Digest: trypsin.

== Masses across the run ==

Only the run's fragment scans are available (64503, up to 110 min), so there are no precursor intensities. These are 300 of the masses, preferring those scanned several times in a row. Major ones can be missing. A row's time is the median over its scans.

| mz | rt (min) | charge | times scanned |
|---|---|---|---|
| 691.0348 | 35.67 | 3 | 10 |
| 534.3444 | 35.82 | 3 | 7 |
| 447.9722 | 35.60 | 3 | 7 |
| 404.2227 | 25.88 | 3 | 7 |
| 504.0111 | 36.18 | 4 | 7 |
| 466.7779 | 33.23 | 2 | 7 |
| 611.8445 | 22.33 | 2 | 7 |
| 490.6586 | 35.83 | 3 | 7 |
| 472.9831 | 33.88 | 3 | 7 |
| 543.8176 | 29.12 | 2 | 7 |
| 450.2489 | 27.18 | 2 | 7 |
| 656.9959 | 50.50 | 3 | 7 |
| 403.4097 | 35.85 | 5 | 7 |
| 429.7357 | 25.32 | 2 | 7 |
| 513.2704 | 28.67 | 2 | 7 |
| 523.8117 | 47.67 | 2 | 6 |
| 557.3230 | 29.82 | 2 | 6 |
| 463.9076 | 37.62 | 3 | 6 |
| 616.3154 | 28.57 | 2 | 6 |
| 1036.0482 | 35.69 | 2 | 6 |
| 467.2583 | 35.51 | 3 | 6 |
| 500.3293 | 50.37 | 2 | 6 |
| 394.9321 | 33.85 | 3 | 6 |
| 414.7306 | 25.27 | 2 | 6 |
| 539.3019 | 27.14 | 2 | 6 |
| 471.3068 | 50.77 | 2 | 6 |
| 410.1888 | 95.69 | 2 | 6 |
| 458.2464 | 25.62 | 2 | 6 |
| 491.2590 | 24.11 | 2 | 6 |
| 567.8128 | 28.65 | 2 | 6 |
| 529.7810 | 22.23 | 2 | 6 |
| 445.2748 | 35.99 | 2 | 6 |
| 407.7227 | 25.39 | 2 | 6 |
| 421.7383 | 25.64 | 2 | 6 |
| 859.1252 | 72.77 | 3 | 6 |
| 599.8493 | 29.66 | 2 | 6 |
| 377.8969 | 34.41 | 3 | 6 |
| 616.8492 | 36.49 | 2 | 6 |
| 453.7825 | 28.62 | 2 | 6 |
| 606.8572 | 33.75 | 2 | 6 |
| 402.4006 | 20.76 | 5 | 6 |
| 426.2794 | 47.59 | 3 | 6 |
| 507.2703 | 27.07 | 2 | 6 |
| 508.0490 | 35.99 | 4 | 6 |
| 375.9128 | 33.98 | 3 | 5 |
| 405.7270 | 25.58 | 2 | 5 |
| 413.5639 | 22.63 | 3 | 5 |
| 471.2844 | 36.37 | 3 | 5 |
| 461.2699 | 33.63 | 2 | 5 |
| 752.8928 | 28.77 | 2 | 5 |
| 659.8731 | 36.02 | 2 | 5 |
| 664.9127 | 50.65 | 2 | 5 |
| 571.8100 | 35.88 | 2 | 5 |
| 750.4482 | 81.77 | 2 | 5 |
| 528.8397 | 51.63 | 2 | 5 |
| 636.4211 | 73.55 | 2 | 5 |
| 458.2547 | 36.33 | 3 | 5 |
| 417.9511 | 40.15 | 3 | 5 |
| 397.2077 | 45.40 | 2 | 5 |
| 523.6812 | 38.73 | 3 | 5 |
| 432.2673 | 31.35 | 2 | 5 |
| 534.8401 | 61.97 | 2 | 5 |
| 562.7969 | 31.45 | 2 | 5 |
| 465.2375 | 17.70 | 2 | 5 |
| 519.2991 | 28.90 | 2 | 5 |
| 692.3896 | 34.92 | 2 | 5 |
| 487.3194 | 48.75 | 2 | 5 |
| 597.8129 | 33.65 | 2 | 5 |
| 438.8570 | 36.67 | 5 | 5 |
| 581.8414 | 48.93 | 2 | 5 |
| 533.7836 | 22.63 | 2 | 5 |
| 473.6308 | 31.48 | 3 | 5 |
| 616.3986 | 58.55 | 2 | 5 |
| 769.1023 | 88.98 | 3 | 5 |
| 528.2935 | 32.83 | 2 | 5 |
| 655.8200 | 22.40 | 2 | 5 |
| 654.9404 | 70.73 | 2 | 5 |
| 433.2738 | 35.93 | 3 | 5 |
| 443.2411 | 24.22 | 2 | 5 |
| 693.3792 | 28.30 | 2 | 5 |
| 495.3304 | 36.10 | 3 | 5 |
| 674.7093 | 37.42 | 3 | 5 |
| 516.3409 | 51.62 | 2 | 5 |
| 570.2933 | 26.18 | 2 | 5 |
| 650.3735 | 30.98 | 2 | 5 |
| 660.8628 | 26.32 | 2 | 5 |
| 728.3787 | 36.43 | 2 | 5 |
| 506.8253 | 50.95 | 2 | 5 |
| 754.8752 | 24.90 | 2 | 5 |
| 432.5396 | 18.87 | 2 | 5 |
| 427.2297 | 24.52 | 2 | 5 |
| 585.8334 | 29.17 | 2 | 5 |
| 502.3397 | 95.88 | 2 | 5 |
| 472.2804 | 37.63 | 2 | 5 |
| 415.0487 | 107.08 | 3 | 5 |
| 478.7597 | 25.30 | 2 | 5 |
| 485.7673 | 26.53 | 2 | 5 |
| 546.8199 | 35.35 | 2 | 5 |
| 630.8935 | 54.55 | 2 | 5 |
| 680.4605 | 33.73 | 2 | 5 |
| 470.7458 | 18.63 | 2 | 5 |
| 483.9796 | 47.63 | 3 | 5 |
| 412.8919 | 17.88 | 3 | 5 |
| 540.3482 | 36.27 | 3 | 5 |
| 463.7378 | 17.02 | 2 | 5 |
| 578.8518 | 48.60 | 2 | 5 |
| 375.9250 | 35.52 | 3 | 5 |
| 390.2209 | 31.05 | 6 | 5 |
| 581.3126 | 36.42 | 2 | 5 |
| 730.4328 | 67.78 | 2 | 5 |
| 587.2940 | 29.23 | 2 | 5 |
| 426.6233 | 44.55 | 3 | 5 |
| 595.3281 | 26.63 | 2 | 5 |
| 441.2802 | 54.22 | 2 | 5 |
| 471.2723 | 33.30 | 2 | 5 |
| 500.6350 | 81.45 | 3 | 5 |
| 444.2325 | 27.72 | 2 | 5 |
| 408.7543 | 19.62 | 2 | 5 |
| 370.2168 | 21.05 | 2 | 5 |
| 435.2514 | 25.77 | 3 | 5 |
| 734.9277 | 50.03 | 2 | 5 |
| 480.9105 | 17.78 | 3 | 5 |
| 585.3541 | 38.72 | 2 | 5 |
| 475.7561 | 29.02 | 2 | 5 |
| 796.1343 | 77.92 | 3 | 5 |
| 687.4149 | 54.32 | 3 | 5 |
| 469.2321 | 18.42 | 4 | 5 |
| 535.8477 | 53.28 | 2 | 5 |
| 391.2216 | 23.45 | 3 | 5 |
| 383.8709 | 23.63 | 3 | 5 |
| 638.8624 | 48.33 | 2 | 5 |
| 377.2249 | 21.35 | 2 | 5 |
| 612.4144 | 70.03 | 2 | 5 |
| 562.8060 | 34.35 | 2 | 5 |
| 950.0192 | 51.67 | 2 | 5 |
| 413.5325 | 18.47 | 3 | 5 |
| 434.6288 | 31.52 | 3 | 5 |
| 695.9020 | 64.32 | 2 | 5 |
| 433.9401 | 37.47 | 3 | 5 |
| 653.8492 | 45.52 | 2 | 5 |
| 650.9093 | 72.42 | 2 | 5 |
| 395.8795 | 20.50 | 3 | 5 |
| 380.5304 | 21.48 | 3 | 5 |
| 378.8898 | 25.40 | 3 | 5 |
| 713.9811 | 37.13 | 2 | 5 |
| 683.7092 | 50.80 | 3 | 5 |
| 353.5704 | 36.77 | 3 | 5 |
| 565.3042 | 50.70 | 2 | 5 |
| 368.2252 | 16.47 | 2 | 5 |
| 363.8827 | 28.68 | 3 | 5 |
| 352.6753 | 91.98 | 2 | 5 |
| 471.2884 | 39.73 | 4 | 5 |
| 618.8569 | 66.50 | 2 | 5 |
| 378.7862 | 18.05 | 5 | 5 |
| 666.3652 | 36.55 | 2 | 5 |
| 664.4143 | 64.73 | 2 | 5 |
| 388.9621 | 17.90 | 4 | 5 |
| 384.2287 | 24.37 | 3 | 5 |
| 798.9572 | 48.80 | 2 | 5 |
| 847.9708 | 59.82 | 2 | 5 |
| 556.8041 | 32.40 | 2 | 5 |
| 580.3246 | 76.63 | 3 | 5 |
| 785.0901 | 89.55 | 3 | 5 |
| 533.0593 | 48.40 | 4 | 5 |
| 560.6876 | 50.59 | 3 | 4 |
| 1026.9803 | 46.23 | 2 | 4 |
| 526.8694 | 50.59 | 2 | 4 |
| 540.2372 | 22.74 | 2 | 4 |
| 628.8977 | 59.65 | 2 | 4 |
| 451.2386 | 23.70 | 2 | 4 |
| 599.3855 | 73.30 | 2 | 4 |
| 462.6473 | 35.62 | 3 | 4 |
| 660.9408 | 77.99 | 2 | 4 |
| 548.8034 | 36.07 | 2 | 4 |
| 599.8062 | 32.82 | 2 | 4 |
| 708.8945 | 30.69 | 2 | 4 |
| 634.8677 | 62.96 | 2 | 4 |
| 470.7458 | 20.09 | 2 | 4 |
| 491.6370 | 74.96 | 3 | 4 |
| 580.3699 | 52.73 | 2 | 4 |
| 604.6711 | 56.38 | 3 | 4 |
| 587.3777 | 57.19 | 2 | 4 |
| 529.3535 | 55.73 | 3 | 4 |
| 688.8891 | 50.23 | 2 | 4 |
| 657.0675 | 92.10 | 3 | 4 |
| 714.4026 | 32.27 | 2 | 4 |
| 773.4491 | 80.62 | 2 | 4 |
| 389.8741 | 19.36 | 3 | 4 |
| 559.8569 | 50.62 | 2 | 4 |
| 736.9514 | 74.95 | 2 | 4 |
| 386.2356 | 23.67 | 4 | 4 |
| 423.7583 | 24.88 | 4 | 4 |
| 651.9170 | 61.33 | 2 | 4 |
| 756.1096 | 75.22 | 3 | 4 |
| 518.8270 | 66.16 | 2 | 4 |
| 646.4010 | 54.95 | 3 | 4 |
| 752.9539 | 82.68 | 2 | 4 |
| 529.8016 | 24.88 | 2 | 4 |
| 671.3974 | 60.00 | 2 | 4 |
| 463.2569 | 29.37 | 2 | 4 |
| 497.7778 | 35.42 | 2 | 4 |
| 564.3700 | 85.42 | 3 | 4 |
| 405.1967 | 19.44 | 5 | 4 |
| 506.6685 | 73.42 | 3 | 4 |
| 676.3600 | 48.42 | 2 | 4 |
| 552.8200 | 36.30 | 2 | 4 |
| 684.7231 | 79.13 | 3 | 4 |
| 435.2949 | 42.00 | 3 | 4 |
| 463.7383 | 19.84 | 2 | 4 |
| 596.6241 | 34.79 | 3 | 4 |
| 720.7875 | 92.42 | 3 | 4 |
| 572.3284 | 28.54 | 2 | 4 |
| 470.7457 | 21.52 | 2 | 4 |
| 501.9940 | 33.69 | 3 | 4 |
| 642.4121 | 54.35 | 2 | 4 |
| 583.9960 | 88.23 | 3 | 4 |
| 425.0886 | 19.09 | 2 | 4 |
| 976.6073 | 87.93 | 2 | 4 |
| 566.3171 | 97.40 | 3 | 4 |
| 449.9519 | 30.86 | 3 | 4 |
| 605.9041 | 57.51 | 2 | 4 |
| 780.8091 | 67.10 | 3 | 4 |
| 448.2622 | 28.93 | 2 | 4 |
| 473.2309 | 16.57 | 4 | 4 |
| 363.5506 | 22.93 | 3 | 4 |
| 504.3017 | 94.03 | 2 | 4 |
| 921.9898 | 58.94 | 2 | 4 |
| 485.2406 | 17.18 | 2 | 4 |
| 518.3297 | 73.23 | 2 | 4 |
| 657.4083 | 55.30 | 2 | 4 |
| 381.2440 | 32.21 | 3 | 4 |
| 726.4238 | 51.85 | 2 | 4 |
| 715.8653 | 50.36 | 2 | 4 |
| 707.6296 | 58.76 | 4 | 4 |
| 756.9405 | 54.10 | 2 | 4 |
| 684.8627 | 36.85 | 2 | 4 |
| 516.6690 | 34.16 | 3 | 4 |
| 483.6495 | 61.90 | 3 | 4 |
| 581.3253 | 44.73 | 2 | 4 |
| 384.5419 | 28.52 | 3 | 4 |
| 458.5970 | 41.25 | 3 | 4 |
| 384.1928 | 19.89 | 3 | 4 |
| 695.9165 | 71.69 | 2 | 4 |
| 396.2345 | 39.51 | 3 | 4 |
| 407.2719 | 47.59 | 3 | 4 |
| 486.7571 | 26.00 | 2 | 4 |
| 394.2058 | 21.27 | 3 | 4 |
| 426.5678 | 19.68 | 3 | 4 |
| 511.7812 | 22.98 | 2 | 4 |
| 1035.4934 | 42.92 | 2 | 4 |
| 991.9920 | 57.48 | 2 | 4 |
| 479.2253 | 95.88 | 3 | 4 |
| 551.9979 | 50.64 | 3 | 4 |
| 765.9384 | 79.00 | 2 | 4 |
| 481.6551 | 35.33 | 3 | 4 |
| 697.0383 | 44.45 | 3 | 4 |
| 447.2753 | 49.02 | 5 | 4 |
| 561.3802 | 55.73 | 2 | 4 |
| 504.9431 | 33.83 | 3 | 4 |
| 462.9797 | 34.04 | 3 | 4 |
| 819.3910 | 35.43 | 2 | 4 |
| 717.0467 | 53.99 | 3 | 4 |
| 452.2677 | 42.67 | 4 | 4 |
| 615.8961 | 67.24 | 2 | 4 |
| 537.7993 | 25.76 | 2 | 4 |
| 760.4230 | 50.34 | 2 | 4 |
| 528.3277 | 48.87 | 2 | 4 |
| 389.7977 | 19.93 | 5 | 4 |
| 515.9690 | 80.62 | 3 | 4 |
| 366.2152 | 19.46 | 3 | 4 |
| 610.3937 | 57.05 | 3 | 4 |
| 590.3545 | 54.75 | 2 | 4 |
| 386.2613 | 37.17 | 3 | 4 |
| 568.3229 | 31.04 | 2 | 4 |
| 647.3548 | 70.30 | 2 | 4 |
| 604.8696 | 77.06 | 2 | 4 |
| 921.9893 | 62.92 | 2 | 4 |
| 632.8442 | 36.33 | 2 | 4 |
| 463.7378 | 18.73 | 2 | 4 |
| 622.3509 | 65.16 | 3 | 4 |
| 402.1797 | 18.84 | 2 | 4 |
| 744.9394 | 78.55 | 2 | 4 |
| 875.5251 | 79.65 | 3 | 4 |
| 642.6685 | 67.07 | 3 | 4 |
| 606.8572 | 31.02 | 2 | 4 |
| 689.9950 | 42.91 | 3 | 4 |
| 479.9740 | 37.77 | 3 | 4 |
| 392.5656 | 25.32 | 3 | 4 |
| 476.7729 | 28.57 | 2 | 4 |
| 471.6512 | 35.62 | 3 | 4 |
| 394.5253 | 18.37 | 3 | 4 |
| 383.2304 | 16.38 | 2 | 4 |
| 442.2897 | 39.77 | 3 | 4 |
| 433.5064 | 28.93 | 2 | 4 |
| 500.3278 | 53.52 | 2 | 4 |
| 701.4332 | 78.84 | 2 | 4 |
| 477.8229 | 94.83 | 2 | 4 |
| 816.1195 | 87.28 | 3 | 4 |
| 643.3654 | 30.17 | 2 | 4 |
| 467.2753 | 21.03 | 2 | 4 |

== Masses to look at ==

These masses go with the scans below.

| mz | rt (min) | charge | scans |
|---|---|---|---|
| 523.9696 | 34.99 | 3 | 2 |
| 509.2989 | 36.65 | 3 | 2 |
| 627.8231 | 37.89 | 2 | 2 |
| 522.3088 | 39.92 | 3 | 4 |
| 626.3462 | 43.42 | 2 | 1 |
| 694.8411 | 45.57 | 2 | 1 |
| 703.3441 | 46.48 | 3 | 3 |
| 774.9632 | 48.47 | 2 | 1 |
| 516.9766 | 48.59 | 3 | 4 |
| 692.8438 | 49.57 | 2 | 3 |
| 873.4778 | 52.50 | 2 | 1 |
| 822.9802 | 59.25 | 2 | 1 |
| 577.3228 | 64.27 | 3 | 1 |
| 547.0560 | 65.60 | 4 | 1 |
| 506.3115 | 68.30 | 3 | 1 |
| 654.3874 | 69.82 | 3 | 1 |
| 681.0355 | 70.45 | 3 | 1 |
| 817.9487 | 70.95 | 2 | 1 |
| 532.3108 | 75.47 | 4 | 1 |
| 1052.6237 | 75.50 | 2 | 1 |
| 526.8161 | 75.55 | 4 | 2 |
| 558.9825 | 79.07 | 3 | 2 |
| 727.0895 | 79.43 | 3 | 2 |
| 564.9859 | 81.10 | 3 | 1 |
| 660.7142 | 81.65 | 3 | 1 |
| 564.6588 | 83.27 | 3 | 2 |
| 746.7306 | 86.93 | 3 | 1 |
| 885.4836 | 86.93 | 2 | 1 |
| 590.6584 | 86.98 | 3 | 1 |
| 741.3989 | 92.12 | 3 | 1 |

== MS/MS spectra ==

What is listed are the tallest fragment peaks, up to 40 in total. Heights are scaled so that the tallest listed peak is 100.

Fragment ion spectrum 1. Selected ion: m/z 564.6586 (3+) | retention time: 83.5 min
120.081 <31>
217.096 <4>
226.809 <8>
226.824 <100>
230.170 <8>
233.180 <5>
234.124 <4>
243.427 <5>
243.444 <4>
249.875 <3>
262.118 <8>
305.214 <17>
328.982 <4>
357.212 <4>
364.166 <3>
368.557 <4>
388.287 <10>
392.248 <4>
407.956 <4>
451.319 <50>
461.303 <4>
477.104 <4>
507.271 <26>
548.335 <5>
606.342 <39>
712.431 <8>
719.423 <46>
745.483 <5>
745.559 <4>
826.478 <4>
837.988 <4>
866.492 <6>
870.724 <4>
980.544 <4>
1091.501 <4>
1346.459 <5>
Annotated peaks: 451.32 = y1; 719.42 = b4; 606.34 = b3; 120.08 = imm F; 507.27 = b2; 305.21 = cleaved tag; 262.12 = int(FN); 712.43 = y3; 866.49 = b5; 548.34 = y2-NH3; 392.25 = b1; 234.12 = int(FN-CO); 826.48 = y4; 980.54 = b6
Possible peptides:
1. (+304.21)-SDVLFNFNK(+304.21)	0.99

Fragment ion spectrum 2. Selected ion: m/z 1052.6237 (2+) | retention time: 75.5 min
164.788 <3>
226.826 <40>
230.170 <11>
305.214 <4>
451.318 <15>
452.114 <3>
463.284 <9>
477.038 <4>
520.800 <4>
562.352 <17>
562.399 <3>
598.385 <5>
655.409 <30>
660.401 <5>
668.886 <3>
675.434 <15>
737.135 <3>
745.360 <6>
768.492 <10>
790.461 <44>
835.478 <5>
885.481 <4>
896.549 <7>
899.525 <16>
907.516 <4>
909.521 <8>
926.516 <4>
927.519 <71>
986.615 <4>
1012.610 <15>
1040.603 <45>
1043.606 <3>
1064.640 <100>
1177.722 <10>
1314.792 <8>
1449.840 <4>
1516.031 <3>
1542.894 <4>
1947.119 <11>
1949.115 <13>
Annotated peaks: 1064.64 = y7; 927.52 = b6; 1040.60 = b7; 790.46 = b5; 655.41 = y3; 562.35 = b3; 899.53 = a6; 451.32 = y1; 1012.61 = a7; 675.43 = b4; 1177.72 = y8; 768.49 = y4; 463.28 = b2; 1314.79 = y9; 896.55 = y5; 598.39 = y2; 305.21 = cleaved tag; 1449.84 = b11; 520.80 = b7++; 1542.89 = y11; 668.89 = b10++
Possible peptides:
1. (+304.21)-GTVIDHIPAQIGFK(+304.21)	0.99

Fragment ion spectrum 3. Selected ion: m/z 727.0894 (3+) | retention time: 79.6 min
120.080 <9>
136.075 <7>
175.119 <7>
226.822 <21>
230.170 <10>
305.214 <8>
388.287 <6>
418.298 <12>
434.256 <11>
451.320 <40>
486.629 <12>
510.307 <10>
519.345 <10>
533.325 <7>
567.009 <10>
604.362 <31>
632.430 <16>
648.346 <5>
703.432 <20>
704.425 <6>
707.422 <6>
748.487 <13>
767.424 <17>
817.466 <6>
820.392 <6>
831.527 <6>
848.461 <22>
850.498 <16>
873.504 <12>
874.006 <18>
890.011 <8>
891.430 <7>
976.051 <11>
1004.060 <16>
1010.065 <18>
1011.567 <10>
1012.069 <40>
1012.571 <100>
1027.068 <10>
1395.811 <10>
Annotated peaks: 604.36 = b3; 848.46 = y8; 874.01 = y16++ M+1; 767.42 = b4; 873.50 = y16++; 434.26 = b1; 519.35 = a2; 1395.81 = y13-NH3; 305.21 = cleaved tag; 136.08 = imm Y; 175.12 = y1
Possible peptides:
1. (+304.21)-EIGYPLVVRPSYVLGGR	0.90

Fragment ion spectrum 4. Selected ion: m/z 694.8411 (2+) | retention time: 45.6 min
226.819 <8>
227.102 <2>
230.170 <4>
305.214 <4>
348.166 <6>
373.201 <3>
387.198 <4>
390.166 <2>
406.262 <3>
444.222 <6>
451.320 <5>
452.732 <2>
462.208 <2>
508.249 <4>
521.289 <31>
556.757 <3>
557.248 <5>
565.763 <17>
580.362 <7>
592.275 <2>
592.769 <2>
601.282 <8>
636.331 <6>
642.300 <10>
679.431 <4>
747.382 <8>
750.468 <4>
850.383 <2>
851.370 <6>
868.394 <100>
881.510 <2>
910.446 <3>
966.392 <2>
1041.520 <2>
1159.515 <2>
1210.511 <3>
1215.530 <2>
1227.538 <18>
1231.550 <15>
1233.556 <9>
Annotated peaks: 868.39 = y6; 521.29 = b2; 642.30 = y4; 747.38 = b4; 851.37 = y6-NH3; 348.17 = y2-NH3; 305.21 = cleaved tag; 910.45 = b5; 406.26 = b1; 850.38 = y6-H2O; 227.10 = int(PE); 390.17 = int(PEY); 966.39 = y7-NH3; 462.21 = y3-NH3
Possible peptides:
1. (+304.21)-TDPEYNW(+3.99)R	0.90

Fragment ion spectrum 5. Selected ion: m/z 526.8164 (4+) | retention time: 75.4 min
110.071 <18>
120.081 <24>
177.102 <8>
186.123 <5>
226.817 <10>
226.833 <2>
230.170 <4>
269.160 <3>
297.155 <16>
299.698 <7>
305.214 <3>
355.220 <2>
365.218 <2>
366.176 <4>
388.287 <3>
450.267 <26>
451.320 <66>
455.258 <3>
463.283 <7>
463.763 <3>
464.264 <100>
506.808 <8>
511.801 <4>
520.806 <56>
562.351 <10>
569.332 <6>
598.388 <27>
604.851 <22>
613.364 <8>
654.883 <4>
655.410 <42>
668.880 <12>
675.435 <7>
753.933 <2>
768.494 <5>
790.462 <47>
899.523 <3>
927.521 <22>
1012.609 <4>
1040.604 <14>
The same neutral mass as scan 2, in a different charge state and at about the same time. Shared peaks include scan 2's b6, b7, b7++, b10++, y1, y2, y3 and y4.
Annotated peaks: 464.26 = b6++; 451.32 = y1; 520.81 = b7++; 790.46 = b5; 655.41 = y3; 598.39 = y2; 120.08 = imm F; 927.52 = b6; 604.85 = b9++; 110.07 = imm H; 297.16 = int(PAQ); 1040.60 = b7; 668.88 = b10++; 562.35 = b3; 299.70 = y2++; 675.44 = b4; 463.28 = b2; 569.33 = b8++; 768.49 = y4; 511.80 = b7-H2O++; 366.18 = int(IDH); 1012.61 = a7; 455.26 = b6-H2O++; 305.21 = cleaved tag; 899.52 = a6; 753.93 = b12++
Possible peptides:
1. (+304.21)-GTVIDHIPAQIGFK(+304.21)	0.99

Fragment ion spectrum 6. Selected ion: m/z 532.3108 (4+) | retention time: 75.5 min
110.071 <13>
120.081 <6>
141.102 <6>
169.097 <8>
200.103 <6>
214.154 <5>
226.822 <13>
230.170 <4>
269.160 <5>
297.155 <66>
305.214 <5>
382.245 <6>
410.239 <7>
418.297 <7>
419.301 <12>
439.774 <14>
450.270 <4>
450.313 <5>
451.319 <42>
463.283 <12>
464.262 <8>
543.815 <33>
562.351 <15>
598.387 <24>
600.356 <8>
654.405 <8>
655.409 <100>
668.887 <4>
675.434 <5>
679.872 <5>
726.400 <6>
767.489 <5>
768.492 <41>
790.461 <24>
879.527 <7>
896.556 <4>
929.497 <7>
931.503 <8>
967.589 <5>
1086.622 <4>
Annotated peaks: nothing assigned
Possible peptides: unidentified

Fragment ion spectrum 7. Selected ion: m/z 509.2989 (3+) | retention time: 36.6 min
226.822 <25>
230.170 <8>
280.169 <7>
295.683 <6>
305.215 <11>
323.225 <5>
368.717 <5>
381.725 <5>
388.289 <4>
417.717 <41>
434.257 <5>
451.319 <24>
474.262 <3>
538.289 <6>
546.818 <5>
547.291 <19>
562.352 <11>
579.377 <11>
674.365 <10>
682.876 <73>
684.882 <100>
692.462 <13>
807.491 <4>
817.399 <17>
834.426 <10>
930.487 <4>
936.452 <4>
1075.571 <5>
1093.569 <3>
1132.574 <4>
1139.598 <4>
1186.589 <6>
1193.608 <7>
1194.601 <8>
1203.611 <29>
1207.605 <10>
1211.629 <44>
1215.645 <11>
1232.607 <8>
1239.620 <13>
Annotated peaks: 417.72 = b4++; 451.32 = y1; 817.40 = b4-NH3; 692.46 = y3; 579.38 = y2; 305.22 = cleaved tag; 834.43 = b4; 538.29 = b6++; 295.68 = b2++; 1075.57 = b6; 434.26 = b1; 546.82 = y6++; 807.49 = y4; 930.49 = b5-NH3; 474.26 = b5++
Possible peptides:
1. (+304.21)-EREDLQK(+304.21)	0.99

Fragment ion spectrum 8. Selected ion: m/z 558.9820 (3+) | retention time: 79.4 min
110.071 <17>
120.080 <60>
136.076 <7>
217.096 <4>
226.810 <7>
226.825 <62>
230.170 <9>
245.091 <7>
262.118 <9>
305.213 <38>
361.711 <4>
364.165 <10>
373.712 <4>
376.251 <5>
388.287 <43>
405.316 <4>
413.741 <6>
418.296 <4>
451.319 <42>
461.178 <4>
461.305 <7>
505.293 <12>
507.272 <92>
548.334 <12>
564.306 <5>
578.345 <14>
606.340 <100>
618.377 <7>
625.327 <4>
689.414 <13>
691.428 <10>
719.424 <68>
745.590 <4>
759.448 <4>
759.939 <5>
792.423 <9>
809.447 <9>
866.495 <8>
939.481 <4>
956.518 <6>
Compared with scan 1, this peptide measures about 17.03 Da lighter. Recurring here: scan 1's b2, b3, b4, b5 and y1. Shifted by that mass: that scan's y4 to 809.45.
Annotated peaks: 606.34 = b3; 507.27 = b2; 719.42 = b4; 120.08 = imm F; 451.32 = y1; 305.21 = cleaved tag; 578.35 = a3; 548.33 = y2; 691.43 = a4; 792.42 = y4-NH3; 809.45 = y4; 262.12 = int(FN); 866.50 = b5; 245.09 = int(FN(-17.03)); 956.52 = y5; 217.10 = int(FN(-17.03)-CO); 939.48 = y5-NH3
Possible peptides:
1. (+304.21)-SDVLFNFN(-17.03)K(+304.21)	0.70

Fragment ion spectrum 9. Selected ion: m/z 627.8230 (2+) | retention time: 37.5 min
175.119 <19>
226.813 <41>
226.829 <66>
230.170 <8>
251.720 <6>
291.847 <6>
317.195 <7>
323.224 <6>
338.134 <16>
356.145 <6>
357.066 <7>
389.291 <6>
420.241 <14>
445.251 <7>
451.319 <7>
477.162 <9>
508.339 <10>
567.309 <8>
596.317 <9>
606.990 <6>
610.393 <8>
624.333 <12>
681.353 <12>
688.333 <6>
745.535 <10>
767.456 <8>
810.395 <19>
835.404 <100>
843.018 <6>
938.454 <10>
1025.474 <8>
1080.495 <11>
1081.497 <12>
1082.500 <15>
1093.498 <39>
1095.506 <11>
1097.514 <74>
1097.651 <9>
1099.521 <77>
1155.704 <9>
Annotated peaks: 835.40 = y8; 175.12 = y1; 810.40 = b5; 420.24 = b1; 681.35 = b4; 624.33 = b3; 938.45 = b6; 567.31 = b2; 445.25 = y4; 317.20 = y3; 688.33 = y7
Possible peptides:
1. (+304.21)-N(+0.98)FGGEQAAR	0.99

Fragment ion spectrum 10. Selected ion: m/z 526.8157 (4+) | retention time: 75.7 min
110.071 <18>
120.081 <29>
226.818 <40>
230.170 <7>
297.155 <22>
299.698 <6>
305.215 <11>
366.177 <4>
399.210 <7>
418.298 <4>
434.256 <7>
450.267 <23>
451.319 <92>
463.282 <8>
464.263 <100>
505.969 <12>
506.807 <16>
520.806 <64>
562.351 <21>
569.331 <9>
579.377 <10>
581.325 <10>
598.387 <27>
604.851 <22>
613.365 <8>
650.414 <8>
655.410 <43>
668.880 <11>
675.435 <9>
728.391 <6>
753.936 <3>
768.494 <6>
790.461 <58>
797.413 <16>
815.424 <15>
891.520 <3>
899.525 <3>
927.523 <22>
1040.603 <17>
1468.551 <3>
Same neutral mass as scan 2, in a different charge state and at about the same time. The peaks in common include that scan's b6, b7, b7++, b10++, y1, y2, y3 and y4.
Annotated peaks: 464.26 = b6++; 451.32 = y1; 520.81 = b7++; 790.46 = b5; 655.41 = y3; 120.08 = imm F; 598.39 = y2; 604.85 = b9++; 927.52 = b6; 297.16 = int(PAQ); 562.35 = b3; 110.07 = imm H; 1040.60 = b7; 668.88 = b10++; 305.22 = cleaved tag; 569.33 = b8++; 675.44 = b4; 463.28 = b2; 299.70 = y2++; 768.49 = y4; 366.18 = int(IDH); 899.53 = a6; 753.94 = b12++
Possible peptides:
1. (+304.21)-GTVIDHIPAQIGFK(+304.21)	0.99

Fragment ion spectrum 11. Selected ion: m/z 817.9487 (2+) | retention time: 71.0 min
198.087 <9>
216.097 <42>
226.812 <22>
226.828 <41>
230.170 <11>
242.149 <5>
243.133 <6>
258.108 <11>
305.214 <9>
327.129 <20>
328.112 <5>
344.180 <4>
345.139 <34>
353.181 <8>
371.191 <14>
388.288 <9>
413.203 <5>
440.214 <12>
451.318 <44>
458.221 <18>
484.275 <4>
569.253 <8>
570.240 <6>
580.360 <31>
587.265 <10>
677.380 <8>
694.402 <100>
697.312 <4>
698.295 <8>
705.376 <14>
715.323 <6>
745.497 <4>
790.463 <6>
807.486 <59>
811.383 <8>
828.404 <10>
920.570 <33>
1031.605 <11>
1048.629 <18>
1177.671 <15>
Annotated peaks: 694.40 = y3; 807.49 = y4; 451.32 = y1; 216.10 = b2; 345.14 = b3; 920.57 = y5; 580.36 = y2; 327.13 = b3-H2O; 458.22 = b4; 1048.63 = y6; 1177.67 = y7; 371.19 = int(LEQ); 440.21 = b4-H2O; 258.11 = int(EQ); 1031.61 = y6-NH3; 828.40 = b7; 587.27 = b5; 198.09 = b2-H2O; 305.21 = cleaved tag; 353.18 = int(LEQ-H2O); 698.30 = b6-NH3; 569.25 = b5-H2O; 677.38 = y3-NH3; 811.38 = b7-NH3; 243.13 = int(EL); 570.24 = b5-NH3; 715.32 = b6; 790.46 = y4-NH3; 328.11 = b3-NH3; 242.15 = int(QL); 484.28 = int(LEQL); 697.31 = b6-H2O; 344.18 = int(TEL)
Possible peptides:
1. NTELEQLINEK(+304.21)	0.99

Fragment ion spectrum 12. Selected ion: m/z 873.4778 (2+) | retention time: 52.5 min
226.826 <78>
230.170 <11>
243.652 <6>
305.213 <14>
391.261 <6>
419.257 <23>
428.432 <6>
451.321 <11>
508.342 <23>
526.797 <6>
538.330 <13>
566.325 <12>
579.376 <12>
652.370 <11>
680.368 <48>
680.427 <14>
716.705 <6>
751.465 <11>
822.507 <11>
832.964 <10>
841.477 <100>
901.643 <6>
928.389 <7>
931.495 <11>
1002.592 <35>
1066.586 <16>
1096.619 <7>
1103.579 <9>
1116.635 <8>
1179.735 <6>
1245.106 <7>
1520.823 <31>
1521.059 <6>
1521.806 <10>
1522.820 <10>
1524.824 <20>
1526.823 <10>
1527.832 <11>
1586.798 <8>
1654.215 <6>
Annotated peaks: 841.48 = precursor-CH4SO++; 680.37 = b3; 1002.59 = y8-CH4SO; 419.26 = b1; 508.34 = y2; 1066.59 = y8; 305.21 = cleaved tag; 680.43 = y4; 538.33 = a2; 579.38 = y3; 566.33 = b2; 451.32 = y1; 751.47 = y5; 652.37 = a3; 931.50 = b6-CH4SO; 822.51 = y6; 1103.58 = b8-CH4SO; 1116.64 = y9-CH4SO; 391.26 = a1
Possible peptides:
1. (+304.21)-NFNPM(+15.99)AATAGK(+304.21)	0.99

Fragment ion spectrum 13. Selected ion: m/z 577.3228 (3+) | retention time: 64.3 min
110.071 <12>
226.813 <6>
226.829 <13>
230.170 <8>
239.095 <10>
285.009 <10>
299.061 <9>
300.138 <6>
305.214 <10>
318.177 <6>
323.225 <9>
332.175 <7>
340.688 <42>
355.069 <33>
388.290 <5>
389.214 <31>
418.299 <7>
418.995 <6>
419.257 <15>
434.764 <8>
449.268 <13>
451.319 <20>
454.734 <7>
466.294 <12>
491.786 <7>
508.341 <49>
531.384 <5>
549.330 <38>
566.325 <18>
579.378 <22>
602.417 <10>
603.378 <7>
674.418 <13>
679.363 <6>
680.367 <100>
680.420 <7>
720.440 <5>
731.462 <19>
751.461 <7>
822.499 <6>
Relative to scan 12, the neutral mass is about 15.99 Da lighter. The peaks in common include that scan's b2, b3, y1, y2, y3, y4, y5 and y6.
Annotated peaks: 680.37 = b3; 508.34 = y2; 579.38 = y3; 451.32 = y1; 566.33 = b2; 419.26 = b1; 305.21 = cleaved tag; 751.46 = y5; 680.42 = y4; 822.50 = y6; 300.14 = int(PMA)
Possible peptides:
1. (+304.21)-NFNPMAATAGK(+304.21)	0.99

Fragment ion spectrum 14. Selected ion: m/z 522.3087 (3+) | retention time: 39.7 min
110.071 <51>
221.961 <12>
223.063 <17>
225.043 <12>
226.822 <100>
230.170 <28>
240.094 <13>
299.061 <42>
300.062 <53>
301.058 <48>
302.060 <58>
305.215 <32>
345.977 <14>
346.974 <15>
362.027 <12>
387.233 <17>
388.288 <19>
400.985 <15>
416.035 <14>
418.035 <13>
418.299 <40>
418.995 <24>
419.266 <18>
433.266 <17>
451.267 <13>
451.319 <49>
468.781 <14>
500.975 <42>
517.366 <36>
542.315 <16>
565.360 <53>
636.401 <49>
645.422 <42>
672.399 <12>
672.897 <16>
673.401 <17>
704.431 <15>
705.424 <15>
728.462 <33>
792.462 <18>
Annotated peaks: 565.36 = y2; 110.07 = imm H; 451.32 = y1; 636.40 = y3; 500.98 = precursor-CH4SO+++; 645.42 = b3; 418.30 = b1; 517.37 = b2; 728.46 = b4-CH4SO; 305.22 = cleaved tag; 792.46 = b4; 387.23 = y4++
Possible peptides:
1. (+304.21)-IVQM(+15.99)HANK(+304.21)	0.99

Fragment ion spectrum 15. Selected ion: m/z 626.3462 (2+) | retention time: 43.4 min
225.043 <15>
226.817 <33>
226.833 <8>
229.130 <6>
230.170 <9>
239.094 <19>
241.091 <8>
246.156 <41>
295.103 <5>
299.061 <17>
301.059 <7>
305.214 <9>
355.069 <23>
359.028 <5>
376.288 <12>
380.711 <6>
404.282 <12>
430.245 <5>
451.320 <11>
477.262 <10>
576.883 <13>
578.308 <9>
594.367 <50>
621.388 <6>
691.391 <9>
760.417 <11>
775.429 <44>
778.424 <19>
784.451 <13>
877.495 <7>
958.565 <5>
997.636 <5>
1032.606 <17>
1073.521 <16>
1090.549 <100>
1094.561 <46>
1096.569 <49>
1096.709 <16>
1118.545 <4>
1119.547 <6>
Annotated peaks: 775.43 = y7; 246.16 = y2; 778.42 = b5; 760.42 = b5-H2O; 477.26 = b2; 578.31 = b3; 305.21 = cleaved tag; 691.39 = b4; 877.50 = b6; 229.13 = y2-NH3
Possible peptides:
1. (+304.21)-GDTLSVEAR	0.99

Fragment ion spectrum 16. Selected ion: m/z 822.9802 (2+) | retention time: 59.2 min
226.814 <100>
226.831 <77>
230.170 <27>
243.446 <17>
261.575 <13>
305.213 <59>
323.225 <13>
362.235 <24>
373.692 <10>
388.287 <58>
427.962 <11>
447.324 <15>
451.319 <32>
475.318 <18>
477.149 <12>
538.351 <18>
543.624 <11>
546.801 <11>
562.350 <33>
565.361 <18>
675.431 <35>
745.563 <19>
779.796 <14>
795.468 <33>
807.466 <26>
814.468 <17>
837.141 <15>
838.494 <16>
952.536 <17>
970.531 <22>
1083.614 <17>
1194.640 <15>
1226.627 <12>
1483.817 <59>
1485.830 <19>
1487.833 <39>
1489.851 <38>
Annotated peaks: 305.21 = cleaved tag; 675.43 = b4; 562.35 = b3; 451.32 = y1; 807.47 = y4; 362.24 = b1; 970.53 = y5; 475.32 = b2; 565.36 = y2; 1083.61 = y6; 952.54 = b6; 814.47 = precursor-NH3++; 838.49 = b5; 447.32 = a2; 1194.64 = b8
Possible peptides:
1. (+304.21)-GLSLYNQNK(+304.21)	0.99

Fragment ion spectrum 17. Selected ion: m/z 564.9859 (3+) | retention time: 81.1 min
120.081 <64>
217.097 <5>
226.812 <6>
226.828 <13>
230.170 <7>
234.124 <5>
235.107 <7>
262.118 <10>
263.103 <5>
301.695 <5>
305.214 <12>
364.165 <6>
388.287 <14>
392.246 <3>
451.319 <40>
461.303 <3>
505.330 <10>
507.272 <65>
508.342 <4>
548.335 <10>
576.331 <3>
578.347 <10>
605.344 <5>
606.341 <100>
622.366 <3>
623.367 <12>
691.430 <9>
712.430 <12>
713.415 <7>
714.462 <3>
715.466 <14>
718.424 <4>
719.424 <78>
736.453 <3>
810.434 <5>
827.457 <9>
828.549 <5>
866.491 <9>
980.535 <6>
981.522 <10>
Relative to scan 1, this peptide measures about 0.98 Da heavier. The peaks in common include that scan's b1, b2, b3, b4, b5, y1 and y3. Shifted by that mass: that scan's b6 to 981.52, y4 to 827.46.
Annotated peaks: 606.34 = b3; 719.42 = b4; 507.27 = b2; 120.08 = imm F; 451.32 = y1; 305.21 = cleaved tag; 712.43 = y3; 548.34 = y2-NH3; 981.52 = b6; 578.35 = a3; 262.12 = int(FN); 691.43 = a4; 827.46 = y4; 866.49 = b5; 235.11 = int(FN(+0.98)-CO); 263.10 = int(FN(+0.98)); 234.12 = int(FN-CO); 810.43 = y4-NH3; 392.25 = b1
Possible peptides:
1. (+304.21)-SDVLFN(+0.98)FNK(+304.21)	0.50
2. (+304.21)-SDVLFNFN(+0.98)K(+304.21)	0.45
The fragments leave the site open.

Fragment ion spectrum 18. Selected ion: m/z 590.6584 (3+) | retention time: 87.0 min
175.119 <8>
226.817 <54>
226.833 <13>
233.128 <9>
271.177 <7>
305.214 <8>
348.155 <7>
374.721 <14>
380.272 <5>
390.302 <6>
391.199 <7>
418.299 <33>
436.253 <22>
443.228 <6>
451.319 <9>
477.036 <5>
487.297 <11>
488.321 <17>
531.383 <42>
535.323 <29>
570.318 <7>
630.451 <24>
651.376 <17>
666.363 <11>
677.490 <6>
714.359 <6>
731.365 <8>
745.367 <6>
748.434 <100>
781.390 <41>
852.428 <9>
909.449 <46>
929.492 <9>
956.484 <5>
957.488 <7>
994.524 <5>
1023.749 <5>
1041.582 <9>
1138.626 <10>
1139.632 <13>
Annotated peaks: 748.43 = y6; 909.45 = b6; 781.39 = b4; 535.32 = b2; 436.25 = b1; 488.32 = y4; 651.38 = y5; 374.72 = y6++; 666.36 = b3; 852.43 = b5; 175.12 = y1; 305.21 = cleaved tag; 348.16 = int(PYS); 271.18 = y2-NH3
Possible peptides:
1. (+304.21)-MVMDAGLPYSILR	0.99

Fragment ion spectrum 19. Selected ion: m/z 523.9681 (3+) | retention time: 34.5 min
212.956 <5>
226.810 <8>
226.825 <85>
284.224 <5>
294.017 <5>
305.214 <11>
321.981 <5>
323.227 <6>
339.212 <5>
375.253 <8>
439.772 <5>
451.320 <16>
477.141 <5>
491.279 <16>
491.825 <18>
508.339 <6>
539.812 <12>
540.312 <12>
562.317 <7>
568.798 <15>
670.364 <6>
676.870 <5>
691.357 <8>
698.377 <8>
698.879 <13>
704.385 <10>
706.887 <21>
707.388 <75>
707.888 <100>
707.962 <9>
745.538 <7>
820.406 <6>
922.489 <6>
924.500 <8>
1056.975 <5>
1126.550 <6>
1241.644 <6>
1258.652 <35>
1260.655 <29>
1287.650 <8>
Annotated peaks: 491.28 = b2; 451.32 = y1; 540.31 = y7++ M+1; 539.81 = y7++; 305.21 = cleaved tag; 375.25 = y4++; 691.36 = b4; 562.32 = b3; 820.41 = b5; 439.77 = y5++
Possible peptides:
1. (+304.21)-ADAEEAARK(+304.21) at M+1	0.80

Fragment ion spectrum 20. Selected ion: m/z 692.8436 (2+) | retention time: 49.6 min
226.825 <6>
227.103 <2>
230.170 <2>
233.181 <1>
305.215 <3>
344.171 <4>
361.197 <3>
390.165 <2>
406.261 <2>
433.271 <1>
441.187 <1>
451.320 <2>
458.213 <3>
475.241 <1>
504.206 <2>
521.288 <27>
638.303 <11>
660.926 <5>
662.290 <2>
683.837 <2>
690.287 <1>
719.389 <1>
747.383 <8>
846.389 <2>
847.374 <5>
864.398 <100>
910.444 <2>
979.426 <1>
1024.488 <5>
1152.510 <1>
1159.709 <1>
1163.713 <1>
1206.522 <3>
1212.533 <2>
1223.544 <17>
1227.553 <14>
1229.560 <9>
Against scan 4, this peptide measures about 3.99 Da lighter. Recurring here: scan 4's b1, b2, b4 and b5. Shifted by that mass: that scan's y4 to 638.30, y6 to 864.40.
Annotated peaks: 864.40 = y6; 521.29 = b2; 638.30 = y4; 747.38 = b4; 847.37 = y6-NH3; 1024.49 = b6; 344.17 = y2-NH3; 305.22 = cleaved tag; 361.20 = y2; 458.21 = y3-NH3; 504.21 = int(PEYN); 406.26 = b1; 910.44 = b5; 390.17 = int(PEY); 846.39 = y6-H2O; 227.10 = int(PE); 683.84 = precursor-H2O++; 719.39 = a4; 690.29 = int(PEYNW); 979.43 = y7; 475.24 = y3
Possible peptides:
1. (+304.21)-TDPEYNWR	0.99

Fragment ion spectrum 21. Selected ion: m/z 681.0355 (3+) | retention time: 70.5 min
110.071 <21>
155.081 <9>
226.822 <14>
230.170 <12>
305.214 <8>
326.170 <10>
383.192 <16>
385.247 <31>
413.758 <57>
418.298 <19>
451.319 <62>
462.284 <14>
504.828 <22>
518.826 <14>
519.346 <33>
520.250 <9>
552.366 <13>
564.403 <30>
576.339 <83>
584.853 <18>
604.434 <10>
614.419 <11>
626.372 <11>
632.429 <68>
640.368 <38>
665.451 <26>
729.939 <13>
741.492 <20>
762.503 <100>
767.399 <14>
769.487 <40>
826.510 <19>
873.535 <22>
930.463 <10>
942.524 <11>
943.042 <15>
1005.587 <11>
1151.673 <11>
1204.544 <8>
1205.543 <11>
Annotated peaks: 451.32 = y1; 665.45 = y3; 767.40 = b4; 552.37 = y2; 930.46 = b5; 305.21 = cleaved tag
Possible peptides:
1. (+304.21)-FSNNYVAEM(+15.99)LTK(+304.21)	0.90

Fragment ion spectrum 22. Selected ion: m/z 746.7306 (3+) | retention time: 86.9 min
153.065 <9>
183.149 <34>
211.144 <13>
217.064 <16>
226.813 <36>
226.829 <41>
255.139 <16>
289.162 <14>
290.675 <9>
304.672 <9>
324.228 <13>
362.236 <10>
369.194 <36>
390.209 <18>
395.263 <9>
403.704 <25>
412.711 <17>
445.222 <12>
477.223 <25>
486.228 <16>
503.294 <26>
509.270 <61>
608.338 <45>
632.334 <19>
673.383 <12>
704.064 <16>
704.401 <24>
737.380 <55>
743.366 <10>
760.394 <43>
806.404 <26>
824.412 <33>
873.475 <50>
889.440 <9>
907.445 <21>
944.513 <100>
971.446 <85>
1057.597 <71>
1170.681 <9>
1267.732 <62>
Annotated peaks: 944.51 = y9; 971.45 = b6; 1057.60 = y10; 1267.73 = y12; 509.27 = b2; 737.38 = b4; 873.48 = y8; 608.34 = b3; 760.39 = y7; 183.15 = int(PL-CO); 824.41 = b5; 503.29 = y5; 806.40 = b5-H2O; 907.45 = b6-CH4SO; 632.33 = y6; 390.21 = y4; 289.16 = y3; 324.23 = int(PLL); 211.14 = int(PL); 673.38 = b4-CH4SO; 743.37 = y7-NH3; 362.24 = b1; 395.26 = int(PLLA); 1170.68 = y11
Possible peptides:
1. (+304.21)-GM(+15.99)VESM(+15.99)PLLALQELTGGR	0.99

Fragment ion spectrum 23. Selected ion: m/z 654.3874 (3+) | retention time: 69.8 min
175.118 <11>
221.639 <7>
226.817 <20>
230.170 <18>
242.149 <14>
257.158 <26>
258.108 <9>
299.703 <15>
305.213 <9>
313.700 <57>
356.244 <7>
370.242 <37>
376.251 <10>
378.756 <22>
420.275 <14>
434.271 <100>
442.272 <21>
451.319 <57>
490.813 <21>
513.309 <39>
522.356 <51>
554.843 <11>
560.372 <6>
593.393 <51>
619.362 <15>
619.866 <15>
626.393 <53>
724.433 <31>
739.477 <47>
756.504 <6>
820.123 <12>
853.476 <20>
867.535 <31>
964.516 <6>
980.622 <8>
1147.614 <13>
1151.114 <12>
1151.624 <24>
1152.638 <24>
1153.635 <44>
Annotated peaks: 434.27 = b5++; 451.32 = y1; 313.70 = b3++; 626.39 = b3; 593.39 = y3; 522.36 = y2; 739.48 = b4; 513.31 = b2; 370.24 = b4++; 867.54 = b5; 724.43 = y4; 257.16 = b2++; 490.81 = b6++; 442.27 = b1; 853.48 = y5; 619.36 = b8++; 619.87 = b8++ M+1; 242.15 = int(LQ); 554.84 = b7++; 258.11 = int(QE); 305.21 = cleaved tag; 980.62 = b6; 221.64 = b1++; 964.52 = y6-NH3
Possible peptides:
1. (+304.21)-HALLQIQEMAAK(+304.21)	0.99

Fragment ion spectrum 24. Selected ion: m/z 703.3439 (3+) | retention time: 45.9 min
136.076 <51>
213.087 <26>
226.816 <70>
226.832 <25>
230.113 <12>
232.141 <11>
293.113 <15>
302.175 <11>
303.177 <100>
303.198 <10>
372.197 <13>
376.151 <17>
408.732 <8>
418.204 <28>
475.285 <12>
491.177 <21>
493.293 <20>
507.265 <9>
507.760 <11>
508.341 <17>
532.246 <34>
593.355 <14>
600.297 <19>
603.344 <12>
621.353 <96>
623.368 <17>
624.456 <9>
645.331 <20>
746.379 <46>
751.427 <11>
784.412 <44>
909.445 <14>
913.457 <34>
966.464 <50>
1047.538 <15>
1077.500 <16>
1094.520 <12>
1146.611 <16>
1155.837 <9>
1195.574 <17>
Annotated peaks: 303.18 = y3; 621.35 = b3; 136.08 = imm Y; 966.46 = y9; 746.38 = y7; 784.41 = b4; 532.25 = y5; 913.46 = b5; 418.20 = y4; 645.33 = y6; 493.29 = b2; 1195.57 = y11; 1077.50 = y10-NH3; 293.11 = int(YE); 593.36 = a3; 909.45 = y8; 603.34 = b3-H2O; 230.11 = int(TQ); 1094.52 = y10; 475.29 = b2-H2O; 232.14 = y2
Possible peptides:
1. (+304.21)-STQYETQGYTINN(+0.98)AGR	0.99

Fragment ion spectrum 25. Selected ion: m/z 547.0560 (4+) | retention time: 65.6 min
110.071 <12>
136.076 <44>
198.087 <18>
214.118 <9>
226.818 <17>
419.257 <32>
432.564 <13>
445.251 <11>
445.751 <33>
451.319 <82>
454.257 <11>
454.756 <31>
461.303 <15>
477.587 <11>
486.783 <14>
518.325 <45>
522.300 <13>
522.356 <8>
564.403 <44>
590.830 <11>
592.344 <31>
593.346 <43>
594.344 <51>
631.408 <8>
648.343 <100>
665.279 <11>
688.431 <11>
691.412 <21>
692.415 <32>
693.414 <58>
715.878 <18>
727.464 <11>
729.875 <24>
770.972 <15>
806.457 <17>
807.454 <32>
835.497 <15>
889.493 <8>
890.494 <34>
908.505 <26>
Annotated peaks: 648.34 = b9++; 451.32 = y1; 518.33 = b2; 136.08 = imm Y; 564.40 = y2; 419.26 = b1; 729.88 = b10++; 835.50 = b5; 486.78 = b6++; 432.56 = b9+++; 522.30 = b7++; 110.07 = imm H; 688.43 = b4; 590.83 = b8++; 727.46 = y3; 631.41 = b3
Possible peptides:
1. (+304.21)-NVLGFHAHDYYLK(+304.21)	0.99

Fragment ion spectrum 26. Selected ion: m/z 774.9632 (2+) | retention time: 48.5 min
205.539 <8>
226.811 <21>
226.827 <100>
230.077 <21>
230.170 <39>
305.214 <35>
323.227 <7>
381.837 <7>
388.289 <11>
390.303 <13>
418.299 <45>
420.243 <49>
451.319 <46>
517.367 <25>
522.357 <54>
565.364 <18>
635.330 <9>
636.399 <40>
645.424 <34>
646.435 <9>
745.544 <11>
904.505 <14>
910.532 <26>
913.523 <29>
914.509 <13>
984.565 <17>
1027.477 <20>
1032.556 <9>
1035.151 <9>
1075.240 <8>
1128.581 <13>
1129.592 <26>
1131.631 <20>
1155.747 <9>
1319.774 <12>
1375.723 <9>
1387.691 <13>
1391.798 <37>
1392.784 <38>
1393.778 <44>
Against scan 14, the neutral mass is about 15.99 Da lighter. The peaks in common include scan 14's b1, b2, b3, y1, y2 and y3.
Annotated peaks: 451.32 = y1; 418.30 = b1; 636.40 = y3; 305.21 = cleaved tag; 645.42 = b3; 913.52 = b5; 517.37 = b2; 1131.63 = y7; 565.36 = y2; 984.57 = b6; 904.51 = y5; 390.30 = a1; 1032.56 = y6
Possible peptides:
1. (+304.21)-IVQMHANK(+304.21)	0.99

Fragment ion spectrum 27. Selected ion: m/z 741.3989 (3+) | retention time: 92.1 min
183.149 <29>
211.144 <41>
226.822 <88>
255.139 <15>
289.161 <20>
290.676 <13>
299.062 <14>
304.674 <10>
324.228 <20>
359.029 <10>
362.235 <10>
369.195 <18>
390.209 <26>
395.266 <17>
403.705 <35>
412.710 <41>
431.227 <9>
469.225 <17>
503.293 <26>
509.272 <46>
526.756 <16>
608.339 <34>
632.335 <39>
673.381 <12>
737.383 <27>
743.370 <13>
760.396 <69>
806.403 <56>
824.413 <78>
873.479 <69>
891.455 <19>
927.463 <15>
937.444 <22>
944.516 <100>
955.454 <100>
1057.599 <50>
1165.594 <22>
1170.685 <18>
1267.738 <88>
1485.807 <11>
Relative to scan 22, this peptide measures about 16.00 Da lighter. Recurring here: scan 22's y5, y6, y7, y8, y9, y10, y11 and y12. Shifted by that mass: scan 22's b6 to 955.45.
Annotated peaks: 944.52 = y9; 955.45 = b6; 1267.74 = y12; 824.41 = b5; 760.40 = y7; 873.48 = y8; 806.40 = b5-H2O; 1057.60 = y10; 509.27 = b2; 211.14 = int(PL); 632.34 = y6; 608.34 = b3; 183.15 = int(PL-CO); 737.38 = b4; 390.21 = y4; 503.29 = y5; 937.44 = b6-H2O; 1165.59 = b8; 289.16 = y3; 324.23 = int(PLL); 891.46 = b6-CH4SO; 1170.69 = y11; 395.27 = int(PLLA); 927.46 = a6; 743.37 = y7-NH3; 673.38 = b4-CH4SO; 1485.81 = y14; 362.24 = b1
Possible peptides:
1. (+304.21)-GM(+15.99)VESMPLLALQELTGGR	0.99

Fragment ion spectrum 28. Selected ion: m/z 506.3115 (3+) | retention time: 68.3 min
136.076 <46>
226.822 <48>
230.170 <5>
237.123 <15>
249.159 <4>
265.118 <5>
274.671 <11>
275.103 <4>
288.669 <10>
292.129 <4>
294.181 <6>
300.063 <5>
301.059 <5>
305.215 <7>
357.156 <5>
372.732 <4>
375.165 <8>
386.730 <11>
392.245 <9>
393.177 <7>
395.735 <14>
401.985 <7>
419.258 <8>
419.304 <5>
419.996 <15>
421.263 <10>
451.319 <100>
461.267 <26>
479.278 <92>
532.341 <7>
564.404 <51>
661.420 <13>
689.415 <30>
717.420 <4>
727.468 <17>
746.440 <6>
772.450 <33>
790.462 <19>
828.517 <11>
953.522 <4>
Annotated peaks: 451.32 = y1; 479.28 = b2; 564.40 = y2; 136.08 = imm Y; 772.45 = b5-H2O; 689.42 = b4; 461.27 = b2-H2O; 790.46 = b5; 727.47 = y3; 237.12 = int(TY-CO); 661.42 = a4; 828.52 = y4; 392.25 = b1; 305.22 = cleaved tag; 265.12 = int(TY); 953.52 = b6
Possible peptides:
1. (+304.21)-SSPITYLK(+304.21)	0.99

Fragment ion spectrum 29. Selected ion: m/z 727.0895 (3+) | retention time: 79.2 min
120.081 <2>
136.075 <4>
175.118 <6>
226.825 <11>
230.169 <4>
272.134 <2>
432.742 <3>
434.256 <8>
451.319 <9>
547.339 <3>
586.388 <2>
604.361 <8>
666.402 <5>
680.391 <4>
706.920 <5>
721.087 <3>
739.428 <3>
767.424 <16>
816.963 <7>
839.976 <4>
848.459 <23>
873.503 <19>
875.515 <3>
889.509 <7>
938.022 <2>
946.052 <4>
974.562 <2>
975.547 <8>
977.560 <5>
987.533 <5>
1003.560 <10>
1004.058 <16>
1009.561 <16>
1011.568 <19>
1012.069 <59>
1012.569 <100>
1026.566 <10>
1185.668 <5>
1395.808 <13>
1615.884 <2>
The same precursor as scan 3 and at about the same time. Shared peaks include scan 3's b1, b3, b4, y1, y8 and y16++.
Annotated peaks: 848.46 = y8; 873.50 = y16++; 767.42 = b4; 1395.81 = y13-NH3; 434.26 = b1; 604.36 = b3; 816.96 = y15++; 889.51 = b13++; 175.12 = y1; 706.92 = y13++; 977.56 = b6; 666.40 = b9++; 987.53 = y9-NH3; 1185.67 = y11-NH3; 136.08 = imm Y; 839.98 = b12++; 946.05 = b14++; 739.43 = a4; 721.09 = precursor-H2O+++; 547.34 = b2; 974.56 = b15++; 272.13 = y3-NH3; 1615.88 = y15-NH3
Possible peptides:
1. (+304.21)-EIGYPLVVRPSYVLGGR	0.99

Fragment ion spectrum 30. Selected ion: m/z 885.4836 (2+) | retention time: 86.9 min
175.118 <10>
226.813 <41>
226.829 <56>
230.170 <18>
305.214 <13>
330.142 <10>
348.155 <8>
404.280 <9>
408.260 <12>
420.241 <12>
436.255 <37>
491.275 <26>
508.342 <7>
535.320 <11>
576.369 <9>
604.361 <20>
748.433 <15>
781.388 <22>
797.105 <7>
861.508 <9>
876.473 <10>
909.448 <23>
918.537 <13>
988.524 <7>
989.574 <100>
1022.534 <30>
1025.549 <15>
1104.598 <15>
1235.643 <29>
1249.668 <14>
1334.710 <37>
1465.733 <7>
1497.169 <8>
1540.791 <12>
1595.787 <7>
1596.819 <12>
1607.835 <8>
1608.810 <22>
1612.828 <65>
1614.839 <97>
The same neutral mass as scan 18, in a different charge state and at about the same time. The peaks in common include that scan's b1, b2, b4, b6, y1 and y6.
Annotated peaks: 989.57 = y9; 1334.71 = y12; 436.26 = b1; 1022.53 = b7; 1235.64 = y11; 909.45 = b6; 781.39 = b4; 748.43 = y6; 1104.60 = y10; 305.21 = cleaved tag; 918.54 = y8; 408.26 = a1; 535.32 = b2; 175.12 = y1; 330.14 = int(PYS-H2O); 876.47 = precursor-H2O++; 861.51 = y7; 348.16 = int(PYS)
Possible peptides:
1. (+304.21)-MVMDAGLPYSILR	0.99

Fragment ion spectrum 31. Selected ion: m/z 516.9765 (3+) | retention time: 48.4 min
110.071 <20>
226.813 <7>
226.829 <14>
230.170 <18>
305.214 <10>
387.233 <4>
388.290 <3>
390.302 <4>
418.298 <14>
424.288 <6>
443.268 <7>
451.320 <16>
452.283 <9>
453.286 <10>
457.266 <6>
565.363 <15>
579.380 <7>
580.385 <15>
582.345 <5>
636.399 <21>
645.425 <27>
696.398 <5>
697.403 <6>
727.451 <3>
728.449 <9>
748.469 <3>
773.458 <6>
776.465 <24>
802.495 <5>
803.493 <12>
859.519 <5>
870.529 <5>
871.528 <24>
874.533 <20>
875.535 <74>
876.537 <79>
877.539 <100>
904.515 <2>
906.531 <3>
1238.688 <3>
Same neutral mass as scan 26, at another charge and at about the same time. Shared peaks include that scan's b1, b3, y1, y2 and y3.
Annotated peaks: 645.43 = b3; 776.47 = b4; 636.40 = y3; 110.07 = imm H; 451.32 = y1; 565.36 = y2; 418.30 = b1; 305.21 = cleaved tag; 457.27 = b5++; 773.46 = y4; 387.23 = y4++; 390.30 = a1; 748.47 = a4
Possible peptides:
1. (+304.21)-IVQMHANK(+304.21)	0.99

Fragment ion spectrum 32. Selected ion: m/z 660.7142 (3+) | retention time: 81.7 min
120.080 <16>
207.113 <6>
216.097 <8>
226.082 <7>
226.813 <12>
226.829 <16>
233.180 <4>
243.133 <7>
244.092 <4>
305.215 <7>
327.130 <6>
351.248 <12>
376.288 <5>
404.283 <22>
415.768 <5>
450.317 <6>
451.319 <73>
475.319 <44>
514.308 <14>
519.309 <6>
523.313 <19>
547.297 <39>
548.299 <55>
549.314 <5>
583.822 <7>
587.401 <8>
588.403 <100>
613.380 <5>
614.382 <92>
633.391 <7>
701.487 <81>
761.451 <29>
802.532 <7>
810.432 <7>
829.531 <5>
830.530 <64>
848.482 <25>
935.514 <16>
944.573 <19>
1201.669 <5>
Annotated peaks: 588.40 = b3; 614.38 = y2; 701.49 = b4; 451.32 = y1; 830.53 = b5; 475.32 = b2; 761.45 = y3; 848.48 = y4; 404.28 = b1; 944.57 = b6; 120.08 = imm F; 935.51 = y5; 216.10 = int(NT); 243.13 = int(LE); 305.22 = cleaved tag; 802.53 = a5; 226.08 = int(EN-H2O); 376.29 = a1; 1201.67 = b9-H2O; 244.09 = int(EN)
Possible peptides:
1. (+304.21)-VALLENTSSFYK(+304.21)	0.99

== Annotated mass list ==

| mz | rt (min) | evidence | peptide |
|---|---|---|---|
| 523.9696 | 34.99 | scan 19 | (+304.21)-ADAEEAARK(+304.21) at M+1 (uncertain) |
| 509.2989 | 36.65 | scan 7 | (+304.21)-EREDLQK(+304.21) |
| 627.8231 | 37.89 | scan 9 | (+304.21)-N(+0.98)FGGEQAAR |
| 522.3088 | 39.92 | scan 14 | (+304.21)-IVQM(+15.99)HANK(+304.21) |
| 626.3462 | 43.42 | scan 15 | (+304.21)-GDTLSVEAR |
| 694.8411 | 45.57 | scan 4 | (+304.21)-TDPEYNW(+3.99)R |
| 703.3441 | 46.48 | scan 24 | (+304.21)-STQYETQGYTINN(+0.98)AGR |
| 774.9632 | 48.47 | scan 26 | (+304.21)-IVQMHANK(+304.21) |
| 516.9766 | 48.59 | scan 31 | (+304.21)-IVQMHANK(+304.21) |
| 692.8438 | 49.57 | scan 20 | (+304.21)-TDPEYNWR |
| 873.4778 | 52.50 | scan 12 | (+304.21)-NFNPM(+15.99)AATAGK(+304.21) |
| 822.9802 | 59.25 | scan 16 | (+304.21)-GLSLYNQNK(+304.21) |
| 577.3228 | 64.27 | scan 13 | (+304.21)-NFNPMAATAGK(+304.21) |
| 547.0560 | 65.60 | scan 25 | (+304.21)-NVLGFHAHDYYLK(+304.21) |
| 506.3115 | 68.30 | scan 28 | (+304.21)-SSPITYLK(+304.21) |
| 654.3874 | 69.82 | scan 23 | (+304.21)-HALLQIQEMAAK(+304.21) |
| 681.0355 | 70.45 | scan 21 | (+304.21)-FSNNYVAEM(+15.99)LTK(+304.21) |
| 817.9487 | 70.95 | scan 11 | NTELEQLINEK(+304.21) |
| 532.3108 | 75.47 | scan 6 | unlabelled |
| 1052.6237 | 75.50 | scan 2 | (+304.21)-GTVIDHIPAQIGFK(+304.21) |
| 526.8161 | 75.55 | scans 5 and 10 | (+304.21)-GTVIDHIPAQIGFK(+304.21) |
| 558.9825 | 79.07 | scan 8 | (+304.21)-SDVLFNFN(-17.03)K(+304.21) (uncertain) |
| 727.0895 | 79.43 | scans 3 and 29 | (+304.21)-EIGYPLVVRPSYVLGGR |
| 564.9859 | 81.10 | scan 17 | (+304.21)-SDVLFN(+0.98)FNK(+304.21) (site uncertain) |
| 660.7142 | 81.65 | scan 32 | (+304.21)-VALLENTSSFYK(+304.21) |
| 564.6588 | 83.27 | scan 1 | (+304.21)-SDVLFNFNK(+304.21) |
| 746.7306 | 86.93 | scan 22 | (+304.21)-GM(+15.99)VESM(+15.99)PLLALQELTGGR |
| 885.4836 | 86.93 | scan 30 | (+304.21)-MVMDAGLPYSILR |
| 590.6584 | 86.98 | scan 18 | (+304.21)-MVMDAGLPYSILR |
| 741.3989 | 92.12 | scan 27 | (+304.21)-GM(+15.99)VESMPLLALQELTGGR |